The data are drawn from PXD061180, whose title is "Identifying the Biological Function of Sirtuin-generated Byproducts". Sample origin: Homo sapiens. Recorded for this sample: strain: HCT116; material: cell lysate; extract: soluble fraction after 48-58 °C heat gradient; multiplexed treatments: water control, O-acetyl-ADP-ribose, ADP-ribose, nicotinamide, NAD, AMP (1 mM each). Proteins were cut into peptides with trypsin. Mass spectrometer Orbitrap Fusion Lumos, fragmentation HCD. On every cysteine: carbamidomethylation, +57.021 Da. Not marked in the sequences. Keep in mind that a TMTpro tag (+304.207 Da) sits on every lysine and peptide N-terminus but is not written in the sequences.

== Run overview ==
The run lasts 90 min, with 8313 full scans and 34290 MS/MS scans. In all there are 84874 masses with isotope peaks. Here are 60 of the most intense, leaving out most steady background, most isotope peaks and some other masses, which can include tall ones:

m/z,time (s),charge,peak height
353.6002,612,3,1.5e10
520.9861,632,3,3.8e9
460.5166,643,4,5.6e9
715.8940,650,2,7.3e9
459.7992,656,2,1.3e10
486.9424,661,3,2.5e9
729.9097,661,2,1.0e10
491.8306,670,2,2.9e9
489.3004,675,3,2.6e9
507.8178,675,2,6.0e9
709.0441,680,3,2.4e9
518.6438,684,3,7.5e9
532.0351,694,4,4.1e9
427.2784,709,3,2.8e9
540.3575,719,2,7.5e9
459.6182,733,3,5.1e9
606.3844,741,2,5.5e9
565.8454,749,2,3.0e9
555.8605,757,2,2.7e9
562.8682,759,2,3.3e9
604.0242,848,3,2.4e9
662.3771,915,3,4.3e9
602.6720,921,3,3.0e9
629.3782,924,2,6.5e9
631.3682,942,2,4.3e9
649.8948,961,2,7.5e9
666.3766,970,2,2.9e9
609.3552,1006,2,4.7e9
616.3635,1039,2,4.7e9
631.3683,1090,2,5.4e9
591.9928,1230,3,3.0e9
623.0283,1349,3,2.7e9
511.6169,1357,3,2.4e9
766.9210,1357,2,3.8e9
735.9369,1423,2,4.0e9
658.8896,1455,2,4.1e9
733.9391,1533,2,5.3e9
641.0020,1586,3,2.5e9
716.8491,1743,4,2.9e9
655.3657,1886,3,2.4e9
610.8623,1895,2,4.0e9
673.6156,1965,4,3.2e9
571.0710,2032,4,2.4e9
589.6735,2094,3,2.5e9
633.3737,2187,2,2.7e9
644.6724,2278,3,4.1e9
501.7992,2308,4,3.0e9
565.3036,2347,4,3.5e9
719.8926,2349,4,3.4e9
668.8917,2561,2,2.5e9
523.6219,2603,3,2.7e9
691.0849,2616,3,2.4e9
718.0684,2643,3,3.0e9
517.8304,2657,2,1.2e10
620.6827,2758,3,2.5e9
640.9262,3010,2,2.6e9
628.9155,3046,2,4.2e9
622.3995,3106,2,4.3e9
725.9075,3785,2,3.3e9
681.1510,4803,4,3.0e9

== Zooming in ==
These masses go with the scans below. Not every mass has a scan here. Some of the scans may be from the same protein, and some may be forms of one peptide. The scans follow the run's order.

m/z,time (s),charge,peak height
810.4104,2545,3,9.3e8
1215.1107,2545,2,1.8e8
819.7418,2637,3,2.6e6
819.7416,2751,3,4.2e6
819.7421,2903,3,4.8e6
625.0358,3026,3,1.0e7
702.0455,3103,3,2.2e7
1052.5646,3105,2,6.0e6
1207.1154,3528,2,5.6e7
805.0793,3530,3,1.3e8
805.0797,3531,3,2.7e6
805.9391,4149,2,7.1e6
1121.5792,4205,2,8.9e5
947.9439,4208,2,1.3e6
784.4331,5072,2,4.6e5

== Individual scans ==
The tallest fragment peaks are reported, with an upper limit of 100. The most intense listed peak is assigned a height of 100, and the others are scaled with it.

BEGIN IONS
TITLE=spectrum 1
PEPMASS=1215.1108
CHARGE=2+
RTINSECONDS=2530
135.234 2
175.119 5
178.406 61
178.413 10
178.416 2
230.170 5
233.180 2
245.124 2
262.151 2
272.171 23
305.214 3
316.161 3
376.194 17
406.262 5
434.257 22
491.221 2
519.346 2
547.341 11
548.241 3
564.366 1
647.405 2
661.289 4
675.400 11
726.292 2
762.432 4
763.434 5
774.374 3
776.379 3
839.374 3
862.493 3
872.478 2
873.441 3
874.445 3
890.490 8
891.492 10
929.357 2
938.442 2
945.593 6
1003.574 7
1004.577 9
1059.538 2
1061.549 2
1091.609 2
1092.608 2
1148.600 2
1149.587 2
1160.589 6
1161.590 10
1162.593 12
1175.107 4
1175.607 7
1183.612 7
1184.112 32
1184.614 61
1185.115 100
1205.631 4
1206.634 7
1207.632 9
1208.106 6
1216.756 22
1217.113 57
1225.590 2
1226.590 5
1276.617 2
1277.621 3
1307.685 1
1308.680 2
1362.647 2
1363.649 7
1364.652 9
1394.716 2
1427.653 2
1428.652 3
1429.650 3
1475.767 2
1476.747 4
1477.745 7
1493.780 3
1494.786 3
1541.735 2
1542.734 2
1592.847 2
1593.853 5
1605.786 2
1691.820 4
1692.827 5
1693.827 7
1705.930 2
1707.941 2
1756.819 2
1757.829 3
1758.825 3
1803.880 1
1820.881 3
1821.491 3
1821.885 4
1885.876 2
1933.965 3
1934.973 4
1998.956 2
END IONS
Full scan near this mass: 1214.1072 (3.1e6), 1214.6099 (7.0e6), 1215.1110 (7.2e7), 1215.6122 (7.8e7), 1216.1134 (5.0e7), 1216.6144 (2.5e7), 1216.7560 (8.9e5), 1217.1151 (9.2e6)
What it could be:
1. ELQSQISDTSVVLSM(ox)DNSR	90%
Protein: Keratin, type II cytoskeletal 8 (KRT8, P05787) (or a close relative)
Marked peaks: 175.119 y1+, 245.124 y2-NH3+, 262.151 y2+, 305.214 cleaved tag, 376.194 y3+, 406.262 a1+, 434.257 b1+, 491.221 y4+, 519.346 a2+, 547.341 b2+, 647.405 a3+, 661.289 y6-CH4SO+, 675.400 b3+, 762.432 b4+, 774.374 y7-CH4SO+, 862.493 a5+, 872.478 b5-H2O+, 873.441 y8-CH4SO+, 874.445 y8-CH4SO+ isotope, 890.490 b5+, 1003.574 b6+, 1059.538 y10-CH4SO+, 1160.589 y11-CH4SO+, 1205.631 b8+, 1362.647 y13-CH4SO+, 1475.767 b11-NH3+

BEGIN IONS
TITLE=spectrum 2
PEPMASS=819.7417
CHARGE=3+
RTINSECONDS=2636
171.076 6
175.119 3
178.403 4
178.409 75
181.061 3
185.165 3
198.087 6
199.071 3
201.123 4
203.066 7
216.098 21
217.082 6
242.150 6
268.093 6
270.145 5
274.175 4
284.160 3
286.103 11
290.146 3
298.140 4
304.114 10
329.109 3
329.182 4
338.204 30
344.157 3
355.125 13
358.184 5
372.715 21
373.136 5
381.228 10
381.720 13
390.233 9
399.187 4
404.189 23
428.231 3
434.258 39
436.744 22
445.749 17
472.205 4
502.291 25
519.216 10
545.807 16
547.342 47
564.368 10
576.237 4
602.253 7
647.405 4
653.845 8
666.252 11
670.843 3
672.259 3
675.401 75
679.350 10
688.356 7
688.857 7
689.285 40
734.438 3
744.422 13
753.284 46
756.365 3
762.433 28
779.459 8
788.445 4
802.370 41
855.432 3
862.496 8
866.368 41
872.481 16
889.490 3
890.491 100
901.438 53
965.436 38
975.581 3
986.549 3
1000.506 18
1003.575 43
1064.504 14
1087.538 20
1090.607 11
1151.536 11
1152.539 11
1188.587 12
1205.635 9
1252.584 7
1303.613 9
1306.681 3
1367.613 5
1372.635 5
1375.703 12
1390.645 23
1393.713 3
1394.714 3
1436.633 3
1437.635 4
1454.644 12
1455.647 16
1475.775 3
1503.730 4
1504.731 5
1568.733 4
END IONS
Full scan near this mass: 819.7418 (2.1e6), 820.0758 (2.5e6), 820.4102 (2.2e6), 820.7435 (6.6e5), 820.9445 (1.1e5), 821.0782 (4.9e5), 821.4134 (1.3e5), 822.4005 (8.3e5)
Against scan 1, the neutral mass is about 28.00 Da heavier. Shared peaks include that scan's b1+, b2+, b3+, b4+, b5+, b6+, b8+ and y1+. Shifted by that mass: scan 1's y2+ to 290.146, y3+ to 404.189, y4+ to 519.216.
What it could be:
1. ELQSQISDTSVVLSM(ox)DNS(fo)R	90%
Protein: Keratin, type II cytoskeletal 8 (KRT8, P05787) (or a close relative)
Marked peaks: 175.119 y1+, 198.087 int. QS-H2O, 199.071 int. DT-H2O, 201.123 int. IS, 203.066 int. SD, 216.098 int. QS, 217.082 int. DT, 242.150 int. LQ, 286.103 int. SDT-H2O, 290.146 y2+, 304.114 int. SDT, 329.182 int. LQS, 344.157 int. QSQ, 404.189 y3+, 434.258 b1+, 519.216 y4+, 547.342 b2+, 602.253 y5-CH4SO+, 647.405 a3+, 666.252 y5+, 675.401 b3+, 689.285 y6-CH4SO+, 734.438 a4+, 744.422 b4-H2O+, 753.284 y6+, 762.433 b4+, 802.370 y7-CH4SO+, 862.496 a5+, 866.368 y7+, 872.481 b5-H2O+, 890.491 b5+, 901.438 y8-CH4SO+, 965.436 y8+, 975.581 a6+, 986.549 b6-NH3+, 1000.506 y9-CH4SO+, 1003.575 b6+, 1064.504 y9+, 1087.538 y10-CH4SO+, 1090.607 b7+, 1151.536 y10+, 1152.539 y10+ isotope, 1188.587 y11-CH4SO+, 1205.635 b8+, 1252.584 y11+, 1303.613 y12-CH4SO+, 1306.681 b9+, 1367.613 y12+, 1375.703 b10-H2O+, 1390.645 y13-CH4SO+, 1393.713 b10+, 1394.714 b10+ isotope, 1436.633 y13-H2O+, 1437.635 y13-H2O+ isotope, 1454.644 y13+, 1455.647 y13+ isotope, 1503.730 y14-CH4SO+, 1504.731 y14-CH4SO+ isotope

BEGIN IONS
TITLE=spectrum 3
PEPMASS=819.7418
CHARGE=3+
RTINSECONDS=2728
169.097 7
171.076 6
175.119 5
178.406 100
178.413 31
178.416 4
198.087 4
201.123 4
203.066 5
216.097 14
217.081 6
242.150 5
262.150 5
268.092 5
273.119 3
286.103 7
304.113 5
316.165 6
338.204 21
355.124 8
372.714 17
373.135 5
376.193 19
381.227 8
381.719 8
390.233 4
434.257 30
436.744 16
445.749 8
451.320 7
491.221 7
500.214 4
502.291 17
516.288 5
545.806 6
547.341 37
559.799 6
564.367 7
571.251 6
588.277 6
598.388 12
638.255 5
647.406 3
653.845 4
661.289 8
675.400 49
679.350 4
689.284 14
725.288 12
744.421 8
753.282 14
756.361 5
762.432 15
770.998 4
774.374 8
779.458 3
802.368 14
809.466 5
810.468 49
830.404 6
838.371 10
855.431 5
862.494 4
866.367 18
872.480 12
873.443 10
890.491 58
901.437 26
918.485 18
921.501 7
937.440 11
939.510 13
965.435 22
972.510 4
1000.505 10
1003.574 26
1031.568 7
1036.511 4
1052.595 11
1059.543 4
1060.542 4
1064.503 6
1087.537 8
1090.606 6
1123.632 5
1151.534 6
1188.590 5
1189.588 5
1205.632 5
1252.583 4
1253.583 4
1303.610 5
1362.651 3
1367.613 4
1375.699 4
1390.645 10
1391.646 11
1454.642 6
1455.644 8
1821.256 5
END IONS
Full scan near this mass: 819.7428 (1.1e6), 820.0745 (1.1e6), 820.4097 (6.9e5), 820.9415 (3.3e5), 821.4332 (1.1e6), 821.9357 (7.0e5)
Same precursor as scan 2, but 2 min later. A modification may sit on another residue here, which would move the fragments between the two sites. The peaks in common include that scan's y6+, y7+, y8+, y9+, y10+, y11+, y12+ and y13+.
What it could be:
1. ELQSQISDTSVVLS(fo)M(ox)DNSR	90%
Protein: Keratin, type II cytoskeletal 8 (KRT8, P05787) (or a close relative)
Marked peaks: 175.119 y1+, 262.150 y2+, 286.103 int. SDT-H2O, 304.113 int. SDT, 376.193 y3+, 434.257 b1+, 491.221 y4+, 547.341 b2+, 638.255 y5+, 647.406 a3+, 675.400 b3+, 689.284 y6-CH4SO+, 744.421 b4-H2O+, 753.282 y6+, 762.432 b4+, 802.368 y7-CH4SO+, 862.494 a5+, 866.367 y7+, 872.480 b5-H2O+, 890.491 b5+, 901.437 y8-CH4SO+, 965.435 y8+, 1000.505 y9-CH4SO+, 1003.574 b6+, 1064.503 y9+, 1087.537 y10-CH4SO+, 1090.606 b7+, 1151.534 y10+, 1188.590 y11-CH4SO+, 1189.588 y11-CH4SO+ isotope, 1205.632 b8+, 1252.583 y11+, 1253.583 y11+ isotope, 1303.610 y12-CH4SO+, 1367.613 y12+, 1375.699 b10-H2O+, 1390.645 y13-CH4SO+, 1391.646 y13-CH4SO+ isotope, 1454.642 y13+, 1455.644 y13+ isotope

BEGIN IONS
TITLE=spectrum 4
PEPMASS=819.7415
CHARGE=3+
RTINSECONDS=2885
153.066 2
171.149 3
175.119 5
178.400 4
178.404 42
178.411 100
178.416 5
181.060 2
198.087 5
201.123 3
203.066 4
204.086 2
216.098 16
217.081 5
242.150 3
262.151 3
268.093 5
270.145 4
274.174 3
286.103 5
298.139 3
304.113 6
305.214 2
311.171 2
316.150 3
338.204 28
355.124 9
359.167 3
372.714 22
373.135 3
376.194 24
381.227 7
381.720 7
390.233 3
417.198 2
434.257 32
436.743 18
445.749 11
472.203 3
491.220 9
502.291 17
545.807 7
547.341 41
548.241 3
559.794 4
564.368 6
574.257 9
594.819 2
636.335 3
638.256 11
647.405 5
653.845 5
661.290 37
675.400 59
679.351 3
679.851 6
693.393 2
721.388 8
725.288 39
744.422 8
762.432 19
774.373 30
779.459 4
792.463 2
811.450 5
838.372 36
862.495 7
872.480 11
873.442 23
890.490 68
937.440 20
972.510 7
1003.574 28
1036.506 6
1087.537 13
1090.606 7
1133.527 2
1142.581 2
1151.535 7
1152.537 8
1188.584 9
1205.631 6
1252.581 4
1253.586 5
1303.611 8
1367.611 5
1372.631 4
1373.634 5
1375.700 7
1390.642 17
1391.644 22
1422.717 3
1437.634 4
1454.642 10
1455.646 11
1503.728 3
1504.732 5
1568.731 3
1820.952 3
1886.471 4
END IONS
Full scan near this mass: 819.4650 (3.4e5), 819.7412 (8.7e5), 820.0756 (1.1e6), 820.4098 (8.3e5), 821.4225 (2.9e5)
The same precursor as scan 2, but 4 min later. A modification may sit on another residue here, which would move the fragments between the two sites. Shared peaks include scan 2's b6+, b7+, b8+, y1+, y10+, y11+, y12+ and y13+.
What it could be:
1. ELQSQISDTS(fo)VVLSM(ox)DNSR	90%
Protein: Keratin, type II cytoskeletal 8 (KRT8, P05787) (or a close relative)
Marked peaks: 175.119 y1+, 198.087 int. QS-H2O, 201.123 int. IS, 203.066 int. SD, 216.098 int. QS, 217.081 int. DT, 242.150 int. LQ, 262.151 y2+, 286.103 int. SDT-H2O, 298.139 int. ISD-H2O, 304.113 int. SDT, 305.214 cleaved tag, 316.150 int. ISD, 359.167 y3-NH3+, 376.194 y3+, 417.198 int. ISDT, 434.257 b1+, 491.220 y4+, 547.341 b2+, 574.257 y5-CH4SO+, 638.256 y5+, 647.405 a3+, 661.290 y6-CH4SO+, 675.400 b3+, 725.288 y6+, 744.422 b4-H2O+, 762.432 b4+, 774.373 y7-CH4SO+, 838.372 y7+, 862.495 a5+, 872.480 b5-H2O+, 873.442 y8-CH4SO+, 890.490 b5+, 937.440 y8+, 972.510 y9-CH4SO+, 1003.574 b6+, 1036.506 y9+, 1087.537 y10-CH4SO+, 1090.606 b7+, 1133.527 y10-H2O+, 1151.535 y10+, 1152.537 y10+ isotope, 1188.584 y11-CH4SO+, 1205.631 b8+, 1252.581 y11+, 1253.586 y11+ isotope, 1303.611 y12-CH4SO+, 1367.611 y12+, 1390.642 y13-CH4SO+, 1391.644 y13-CH4SO+ isotope, 1454.642 y13+, 1455.646 y13+ isotope, 1503.728 y14-CH4SO+, 1504.732 y14-CH4SO+ isotope

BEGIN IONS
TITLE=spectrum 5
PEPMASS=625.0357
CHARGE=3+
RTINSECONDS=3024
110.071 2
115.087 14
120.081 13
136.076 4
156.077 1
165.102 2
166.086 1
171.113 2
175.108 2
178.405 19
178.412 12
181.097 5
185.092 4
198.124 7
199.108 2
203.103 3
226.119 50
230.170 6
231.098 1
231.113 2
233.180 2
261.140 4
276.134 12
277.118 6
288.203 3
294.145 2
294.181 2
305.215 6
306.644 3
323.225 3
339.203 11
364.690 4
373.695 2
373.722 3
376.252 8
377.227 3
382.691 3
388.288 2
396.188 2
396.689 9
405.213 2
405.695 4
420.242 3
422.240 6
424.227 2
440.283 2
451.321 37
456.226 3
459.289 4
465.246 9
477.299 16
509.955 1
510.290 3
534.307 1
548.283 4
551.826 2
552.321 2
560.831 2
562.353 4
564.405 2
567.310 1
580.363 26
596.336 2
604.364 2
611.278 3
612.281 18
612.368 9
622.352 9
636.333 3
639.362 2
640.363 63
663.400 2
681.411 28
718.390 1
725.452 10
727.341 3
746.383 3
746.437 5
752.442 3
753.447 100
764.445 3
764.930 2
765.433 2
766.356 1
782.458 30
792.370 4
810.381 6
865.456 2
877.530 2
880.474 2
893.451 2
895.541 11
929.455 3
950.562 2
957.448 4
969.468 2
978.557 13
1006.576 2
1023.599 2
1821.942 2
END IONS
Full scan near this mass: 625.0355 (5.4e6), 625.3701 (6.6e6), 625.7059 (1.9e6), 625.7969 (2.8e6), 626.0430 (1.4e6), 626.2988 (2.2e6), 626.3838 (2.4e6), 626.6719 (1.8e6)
What it could be:
1. ATYLPQLTTEK	99%
Protein: Short/branched chain specific acyl-CoA dehydrogenase, mitochondrial (ACADSB, P45954)
Marked peaks: 136.076 Y immonium, 175.108 int. TT-CO, 185.092 int. TT-H2O, 198.124 int. PQ-CO, 203.103 int. TT, 226.119 int. PQ, 231.098 int. TE, 305.215 cleaved tag, 339.203 int. LPQ, 376.252 b1+, 451.321 y1+, 459.289 b2-H2O+, 477.299 b2+, 551.826 y7-H2O++, 552.321 y7-NH3++, 560.831 y7++, 562.353 y2-H2O+, 580.363 y2+, 612.368 a3+, 622.352 b3-H2O+, 640.363 b3+, 663.400 y3-H2O+, 681.411 y3+, 725.452 a4+, 753.447 b4+, 764.445 y4-H2O+, 765.433 y4-NH3+, 782.458 y4+, 877.530 y5-H2O+, 895.541 y5+, 950.562 a6+, 978.557 b6+, 1006.576 y6-NH3+, 1023.599 y6+

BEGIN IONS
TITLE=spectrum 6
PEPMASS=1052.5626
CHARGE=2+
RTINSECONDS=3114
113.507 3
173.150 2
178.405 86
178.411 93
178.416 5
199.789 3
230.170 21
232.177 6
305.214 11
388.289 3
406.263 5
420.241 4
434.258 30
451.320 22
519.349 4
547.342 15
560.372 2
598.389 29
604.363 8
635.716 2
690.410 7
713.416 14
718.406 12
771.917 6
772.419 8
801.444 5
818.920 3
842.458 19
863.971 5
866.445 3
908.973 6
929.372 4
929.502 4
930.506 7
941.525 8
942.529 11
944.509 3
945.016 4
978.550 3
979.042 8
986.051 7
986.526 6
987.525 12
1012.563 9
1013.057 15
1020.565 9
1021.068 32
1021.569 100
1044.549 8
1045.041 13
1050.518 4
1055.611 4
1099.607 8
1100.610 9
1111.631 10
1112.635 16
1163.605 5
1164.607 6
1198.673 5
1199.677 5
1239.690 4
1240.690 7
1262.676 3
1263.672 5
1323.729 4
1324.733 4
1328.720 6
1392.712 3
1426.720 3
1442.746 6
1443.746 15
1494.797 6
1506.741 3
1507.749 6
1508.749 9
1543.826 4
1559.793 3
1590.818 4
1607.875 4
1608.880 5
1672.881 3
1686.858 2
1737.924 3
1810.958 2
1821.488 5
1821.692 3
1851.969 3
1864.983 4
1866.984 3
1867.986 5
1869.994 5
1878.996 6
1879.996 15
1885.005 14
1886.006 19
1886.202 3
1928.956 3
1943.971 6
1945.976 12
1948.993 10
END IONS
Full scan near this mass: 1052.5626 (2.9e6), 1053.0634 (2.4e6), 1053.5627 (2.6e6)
What it could be:
1. ELGNM(ox)QGLVEDFK	99%
Protein: Keratin, type II cytoskeletal 8 (KRT8, P05787) (or a close relative)
Marked peaks: 305.214 cleaved tag, 406.263 a1+, 434.258 b1+, 451.320 y1+, 519.349 a2+, 547.342 b2+, 598.389 y2+, 604.363 b3+, 690.410 a4+, 713.416 y3+, 718.406 b4+, 801.444 b5-CH4SO+, 842.458 y4+, 929.502 b6-CH4SO+, 941.525 y5+, 986.526 b7-CH4SO+, 1020.565 precursor-CH4SO++, 1050.518 b7+, 1099.607 b8-CH4SO+, 1100.610 b8-CH4SO+ isotope, 1111.631 y7+, 1163.605 b8+, 1164.607 b8+ isotope, 1198.673 b9-CH4SO+, 1199.677 b9-CH4SO+ isotope, 1239.690 y8+, 1262.676 b9+, 1263.672 b9+ isotope, 1442.746 b11-CH4SO+, 1506.741 b11+, 1507.749 b11+ isotope, 1508.749 b11+ 2nd isotope

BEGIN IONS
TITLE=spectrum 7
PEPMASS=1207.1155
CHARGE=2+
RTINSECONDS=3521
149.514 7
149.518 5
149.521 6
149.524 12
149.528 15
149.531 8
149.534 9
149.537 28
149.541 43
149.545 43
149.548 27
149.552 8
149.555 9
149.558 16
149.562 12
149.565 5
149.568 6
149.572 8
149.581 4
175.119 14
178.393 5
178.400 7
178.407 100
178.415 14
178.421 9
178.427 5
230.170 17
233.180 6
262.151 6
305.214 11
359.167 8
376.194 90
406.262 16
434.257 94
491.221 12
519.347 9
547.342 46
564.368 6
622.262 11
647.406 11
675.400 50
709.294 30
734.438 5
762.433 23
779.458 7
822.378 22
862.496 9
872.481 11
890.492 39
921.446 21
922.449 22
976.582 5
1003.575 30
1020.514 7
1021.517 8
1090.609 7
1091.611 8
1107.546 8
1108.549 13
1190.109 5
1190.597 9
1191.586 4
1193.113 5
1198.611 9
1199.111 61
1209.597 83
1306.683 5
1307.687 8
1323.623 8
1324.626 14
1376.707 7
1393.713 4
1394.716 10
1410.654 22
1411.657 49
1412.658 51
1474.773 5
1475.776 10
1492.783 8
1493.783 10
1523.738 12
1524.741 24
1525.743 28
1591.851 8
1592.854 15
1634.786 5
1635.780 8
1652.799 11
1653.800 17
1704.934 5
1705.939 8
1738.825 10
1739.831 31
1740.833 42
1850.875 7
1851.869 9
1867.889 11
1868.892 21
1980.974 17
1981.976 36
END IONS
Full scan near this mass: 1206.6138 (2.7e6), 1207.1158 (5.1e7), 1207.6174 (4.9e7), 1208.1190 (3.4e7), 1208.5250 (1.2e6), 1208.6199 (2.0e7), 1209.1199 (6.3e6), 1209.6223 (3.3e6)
Compared with scan 1, this peptide measures about 15.99 Da lighter. Recurring here: that scan's b3+, b4+, b5+, b6+, y1+, y2+, y3+ and y4+.
What it could be:
1. ELQSQISDTSVVLSMDNSR	99%
Protein: Keratin, type II cytoskeletal 8 (KRT8, P05787) (or a close relative)
Marked peaks: 175.119 y1+, 262.151 y2+, 305.214 cleaved tag, 359.167 y3-NH3+, 376.194 y3+, 406.262 a1+, 434.257 b1+, 491.221 y4+, 519.347 a2+, 547.342 b2+, 622.262 y5+, 647.406 a3+, 675.400 b3+, 709.294 y6+, 734.438 a4+, 762.433 b4+, 822.378 y7+, 862.496 a5+, 872.481 b5-H2O+, 890.492 b5+, 921.446 y8+, 922.449 y8+ isotope, 1003.575 b6+, 1020.514 y9+, 1021.517 y9+ isotope, 1090.609 b7+, 1091.611 b7+ isotope, 1107.546 y10+, 1198.611 precursor-NH3++, 1306.683 b9+, 1307.687 b9+ isotope, 1323.623 y12+, 1393.713 b10+, 1410.654 y13+, 1474.773 b11-H2O+, 1492.783 b11+, 1493.783 b11+ isotope, 1523.738 y14+, 1591.851 b12+, 1704.934 b13+, 1705.939 b13+ isotope, 1738.825 y16+

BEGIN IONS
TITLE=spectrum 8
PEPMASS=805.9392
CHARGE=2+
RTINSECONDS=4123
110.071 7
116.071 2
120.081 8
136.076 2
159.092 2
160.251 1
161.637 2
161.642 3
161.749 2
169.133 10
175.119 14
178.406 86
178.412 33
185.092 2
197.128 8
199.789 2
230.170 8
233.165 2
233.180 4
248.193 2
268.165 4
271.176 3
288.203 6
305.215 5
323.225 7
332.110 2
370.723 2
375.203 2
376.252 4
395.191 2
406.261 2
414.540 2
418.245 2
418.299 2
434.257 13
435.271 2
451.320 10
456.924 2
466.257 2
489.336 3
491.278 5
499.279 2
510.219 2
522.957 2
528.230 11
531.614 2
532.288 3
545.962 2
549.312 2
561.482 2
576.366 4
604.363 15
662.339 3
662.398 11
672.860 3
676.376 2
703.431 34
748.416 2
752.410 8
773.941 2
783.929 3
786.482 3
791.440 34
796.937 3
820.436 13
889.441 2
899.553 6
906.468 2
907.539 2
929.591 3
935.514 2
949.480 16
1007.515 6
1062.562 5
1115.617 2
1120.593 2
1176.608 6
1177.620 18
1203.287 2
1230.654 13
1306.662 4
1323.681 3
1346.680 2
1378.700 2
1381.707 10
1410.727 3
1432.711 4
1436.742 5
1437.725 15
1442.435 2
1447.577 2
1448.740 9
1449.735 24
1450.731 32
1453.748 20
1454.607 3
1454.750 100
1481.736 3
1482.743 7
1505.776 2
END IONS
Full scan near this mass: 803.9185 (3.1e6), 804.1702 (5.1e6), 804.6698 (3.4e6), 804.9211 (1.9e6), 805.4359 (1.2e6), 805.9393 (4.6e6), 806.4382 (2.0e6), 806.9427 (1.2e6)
What it could be:
1. EGLTDEINFLR	99%
Protein: Keratin, type II cytoskeletal 8 (KRT8, P05787) (or a close relative)
Marked peaks: 120.081 F immonium, 175.119 y1+, 271.176 y2-NH3+, 288.203 y2+, 305.215 cleaved tag, 375.203 int. INF, 406.261 a1+, 418.245 y3-NH3+, 434.257 b1+, 435.271 y3+, 491.278 b2+, 532.288 y4-NH3+, 549.312 y4+, 576.366 a3+, 604.363 b3+, 662.398 y5+, 791.440 y6+, 796.937 precursor-H2O++, 820.436 b5+, 889.441 y7-NH3+, 906.468 y7+, 949.480 b6+, 1007.515 y8+, 1062.562 b7+, 1120.593 y9+, 1176.608 b8+, 1177.620 y10+, 1323.681 b9+

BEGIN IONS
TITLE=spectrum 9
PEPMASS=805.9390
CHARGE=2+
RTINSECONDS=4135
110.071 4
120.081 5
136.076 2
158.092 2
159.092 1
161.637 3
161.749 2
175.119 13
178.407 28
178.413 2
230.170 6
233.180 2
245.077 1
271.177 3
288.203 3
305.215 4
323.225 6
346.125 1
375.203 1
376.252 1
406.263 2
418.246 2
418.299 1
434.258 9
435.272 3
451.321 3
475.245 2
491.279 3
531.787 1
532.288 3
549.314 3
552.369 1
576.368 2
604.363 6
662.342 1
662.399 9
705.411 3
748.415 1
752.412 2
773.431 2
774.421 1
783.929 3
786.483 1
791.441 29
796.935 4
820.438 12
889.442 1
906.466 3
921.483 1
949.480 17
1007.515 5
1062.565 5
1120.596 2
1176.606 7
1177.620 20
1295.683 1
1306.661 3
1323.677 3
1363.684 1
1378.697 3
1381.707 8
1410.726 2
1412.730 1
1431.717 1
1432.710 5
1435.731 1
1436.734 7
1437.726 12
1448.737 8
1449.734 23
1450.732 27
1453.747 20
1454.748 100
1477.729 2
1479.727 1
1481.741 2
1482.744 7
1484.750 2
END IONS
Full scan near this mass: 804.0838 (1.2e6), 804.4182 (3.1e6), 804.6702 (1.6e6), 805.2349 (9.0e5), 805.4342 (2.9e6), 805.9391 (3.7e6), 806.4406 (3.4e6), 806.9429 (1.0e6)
The same precursor as scan 8 and at about the same time. Shared peaks include that scan's y3+, y4+, y5+, y6+, y7+, y8+, y9+ and y10+.
What it could be:
1. EGLTDEINFLR	99%
Protein: Keratin, type II cytoskeletal 8 (KRT8, P05787) (or a close relative)
Marked peaks: 120.081 F immonium, 158.092 y1-NH3+, 175.119 y1+, 271.177 y2-NH3+, 288.203 y2+, 305.215 cleaved tag, 346.125 int. TDE, 375.203 int. INF, 406.263 a1+, 418.246 y3-NH3+, 434.258 b1+, 435.272 y3+, 491.279 b2+, 532.288 y4-NH3+, 549.314 y4+, 576.368 a3+, 604.363 b3+, 662.399 y5+, 705.411 b4+, 773.431 y6-H2O+, 774.421 y6-NH3+, 791.441 y6+, 796.935 precursor-H2O++, 820.438 b5+, 889.442 y7-NH3+, 906.466 y7+, 921.483 a6+, 949.480 b6+, 1007.515 y8+, 1062.565 b7+, 1120.596 y9+, 1176.606 b8+, 1177.620 y10+, 1295.683 a9+, 1323.677 b9+

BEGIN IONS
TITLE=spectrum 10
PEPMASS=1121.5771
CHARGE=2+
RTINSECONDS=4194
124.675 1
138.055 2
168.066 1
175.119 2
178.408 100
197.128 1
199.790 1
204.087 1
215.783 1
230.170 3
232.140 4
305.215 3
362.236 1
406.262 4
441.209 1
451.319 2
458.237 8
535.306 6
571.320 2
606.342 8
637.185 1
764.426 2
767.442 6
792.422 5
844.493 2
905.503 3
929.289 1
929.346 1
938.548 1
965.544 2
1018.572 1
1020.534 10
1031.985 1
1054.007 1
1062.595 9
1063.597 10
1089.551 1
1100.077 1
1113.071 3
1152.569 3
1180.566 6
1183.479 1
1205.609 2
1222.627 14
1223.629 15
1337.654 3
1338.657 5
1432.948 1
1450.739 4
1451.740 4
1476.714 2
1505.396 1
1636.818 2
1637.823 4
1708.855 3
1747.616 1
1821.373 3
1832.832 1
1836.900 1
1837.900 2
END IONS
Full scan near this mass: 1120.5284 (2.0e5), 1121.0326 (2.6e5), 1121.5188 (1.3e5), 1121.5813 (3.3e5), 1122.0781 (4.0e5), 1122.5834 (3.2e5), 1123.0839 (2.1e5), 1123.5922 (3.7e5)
What it could be:
1. TEAWLDCPPTPVLPEGR	99%
Protein: Kelch domain-containing protein 3 (KLHDC3, Q9BQ90)
Marked peaks: 175.119 y1+, 232.140 y2+, 305.215 cleaved tag, 406.262 b1+, 441.209 y4-NH3+, 458.237 y4+, 535.306 b2+, 571.320 y5+, 606.342 b3+, 764.426 a4+, 767.442 y7+, 792.422 b4+, 905.503 b5+, 965.544 y9+, 1020.534 b6+, 1062.595 y10+, 1063.597 y10+ isotope, 1113.071 precursor-NH3++, 1152.569 a7+, 1180.566 b7+, 1205.609 y11-NH3+, 1222.627 y11+, 1223.629 y11+ isotope, 1337.654 y12+, 1338.657 y12+ isotope, 1450.739 y13+, 1451.740 y13+ isotope, 1636.818 y14+, 1836.900 y16+, 1837.900 y16+ isotope

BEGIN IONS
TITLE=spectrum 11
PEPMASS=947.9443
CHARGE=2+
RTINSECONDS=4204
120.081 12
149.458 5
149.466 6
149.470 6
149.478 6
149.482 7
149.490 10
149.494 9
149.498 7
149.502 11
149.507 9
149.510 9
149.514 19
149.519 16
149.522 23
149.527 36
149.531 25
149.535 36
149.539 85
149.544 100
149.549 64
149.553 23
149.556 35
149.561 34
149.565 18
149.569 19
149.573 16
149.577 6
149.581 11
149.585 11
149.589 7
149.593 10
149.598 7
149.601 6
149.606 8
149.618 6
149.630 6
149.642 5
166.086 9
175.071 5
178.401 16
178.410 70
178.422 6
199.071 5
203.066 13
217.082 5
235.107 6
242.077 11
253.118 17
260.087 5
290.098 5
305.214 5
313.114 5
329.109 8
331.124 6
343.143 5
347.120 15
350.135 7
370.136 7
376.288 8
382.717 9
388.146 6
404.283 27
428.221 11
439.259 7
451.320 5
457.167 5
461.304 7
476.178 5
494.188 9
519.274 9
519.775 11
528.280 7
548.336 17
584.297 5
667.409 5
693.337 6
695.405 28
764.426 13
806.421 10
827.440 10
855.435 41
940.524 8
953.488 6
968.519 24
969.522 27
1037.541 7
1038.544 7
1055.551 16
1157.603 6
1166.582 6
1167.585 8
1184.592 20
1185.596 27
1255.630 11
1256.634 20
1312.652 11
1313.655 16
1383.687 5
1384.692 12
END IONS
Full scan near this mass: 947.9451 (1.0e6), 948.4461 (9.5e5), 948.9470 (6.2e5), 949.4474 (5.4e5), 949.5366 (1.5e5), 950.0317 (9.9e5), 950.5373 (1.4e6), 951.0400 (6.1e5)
What it could be:
1. VGSFCLSEAGAGSDSF	99%
Protein: Short/branched chain specific acyl-CoA dehydrogenase, mitochondrial (ACADSB, P45954)
Marked peaks: 120.081 F immonium, 166.086 y1+, 235.107 y2-H2O+, 253.118 y2+, 305.214 cleaved tag, 350.135 y3-H2O+, 376.288 a1+, 404.283 b1+, 461.304 b2+, 494.188 y5-H2O+, 548.336 b3+, 667.409 a4+, 695.405 b4+, 827.440 a5+, 855.435 b5+, 940.524 a6+, 968.519 b6+, 969.522 b6+ isotope, 1037.541 b7-H2O+, 1038.544 b7-H2O+ isotope, 1055.551 b7+, 1166.582 b8-H2O+, 1167.585 b8-H2O+ isotope, 1184.592 b8+, 1185.596 b8+ isotope, 1255.630 b9+, 1312.652 b10+, 1313.655 b10+ isotope, 1383.687 b11+

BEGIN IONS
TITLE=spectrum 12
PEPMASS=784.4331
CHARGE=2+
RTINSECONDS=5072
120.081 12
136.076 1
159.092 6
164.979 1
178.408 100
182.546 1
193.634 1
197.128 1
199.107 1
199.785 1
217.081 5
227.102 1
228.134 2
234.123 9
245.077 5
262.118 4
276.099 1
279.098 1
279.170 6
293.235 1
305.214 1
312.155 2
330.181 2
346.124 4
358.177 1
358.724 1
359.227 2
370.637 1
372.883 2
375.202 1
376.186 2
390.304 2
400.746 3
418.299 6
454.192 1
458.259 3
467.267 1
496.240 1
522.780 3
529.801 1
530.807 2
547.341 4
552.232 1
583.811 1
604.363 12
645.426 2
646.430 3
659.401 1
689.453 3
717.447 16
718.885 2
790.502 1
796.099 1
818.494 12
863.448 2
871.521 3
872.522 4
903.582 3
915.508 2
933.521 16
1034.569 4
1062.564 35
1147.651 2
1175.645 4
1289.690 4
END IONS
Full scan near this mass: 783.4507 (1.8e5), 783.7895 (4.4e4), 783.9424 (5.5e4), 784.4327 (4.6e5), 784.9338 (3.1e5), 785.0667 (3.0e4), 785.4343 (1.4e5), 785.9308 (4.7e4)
What it could be:
1. LEGLTDEINFL	99%
Protein: Keratin, type II cytoskeletal 8 (KRT8, P05787) (or a close relative)
Marked peaks: 120.081 F immonium, 279.170 y2+, 305.214 cleaved tag, 346.124 int. TDE, 375.202 y3-H2O+, 376.186 y3-NH3+, 390.304 a1+, 418.299 b1+, 547.341 b2+, 604.363 b3+, 689.453 a4+, 717.447 b4+, 790.502 a5+, 818.494 b5+, 915.508 b6-H2O+, 933.521 b6+, 1034.569 a7+, 1062.564 b7+, 1147.651 a8+, 1175.645 b8+, 1289.690 b9+

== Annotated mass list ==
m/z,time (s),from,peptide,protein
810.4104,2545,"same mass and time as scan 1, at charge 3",ELQSQISDTSVVLSM(ox)DNSR,KRT8 (or a close relative)
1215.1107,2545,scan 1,ELQSQISDTSVVLSM(ox)DNSR,KRT8 (or a close relative)
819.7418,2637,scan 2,ELQSQISDTSVVLSM(ox)DNS(fo)R,KRT8 (or a close relative)
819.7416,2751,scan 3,ELQSQISDTSVVLS(fo)M(ox)DNSR,KRT8 (or a close relative)
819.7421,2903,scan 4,ELQSQISDTS(fo)VVLSM(ox)DNSR,KRT8 (or a close relative)
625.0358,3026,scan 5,ATYLPQLTTEK,ACADSB
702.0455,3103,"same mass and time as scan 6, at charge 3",ELGNM(ox)QGLVEDFK,KRT8 (or a close relative)
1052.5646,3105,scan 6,ELGNM(ox)QGLVEDFK,KRT8 (or a close relative)
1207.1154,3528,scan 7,ELQSQISDTSVVLSMDNSR,KRT8 (or a close relative)
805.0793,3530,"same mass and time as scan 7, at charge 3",ELQSQISDTSVVLSMDNSR,KRT8 (or a close relative)
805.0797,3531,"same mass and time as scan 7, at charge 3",ELQSQISDTSVVLSMDNSR,KRT8 (or a close relative)
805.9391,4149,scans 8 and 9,EGLTDEINFLR,KRT8 (or a close relative)
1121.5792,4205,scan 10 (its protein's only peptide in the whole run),TEAWLDCPPTPVLPEGR,KLHDC3 (rests on one peptide)
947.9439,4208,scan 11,VGSFCLSEAGAGSDSF,ACADSB
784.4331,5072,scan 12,LEGLTDEINFL,KRT8 (or a close relative)

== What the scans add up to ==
- Scans 1, 2, 3, 4, 6, 7, 8, 9 and 12: 4 peptides of Keratin, type II cytoskeletal 8 (KRT8, P05787). These scans cover residues 164-176, 214-225 and 234-252 of its 483 residues. 1 of the peptides could also come from a close relative.
- Scans 5 and 11: 2 peptides of Short/branched chain specific acyl-CoA dehydrogenase, mitochondrial (ACADSB, P45954). These scans cover residues 160-186 of its 432 residues.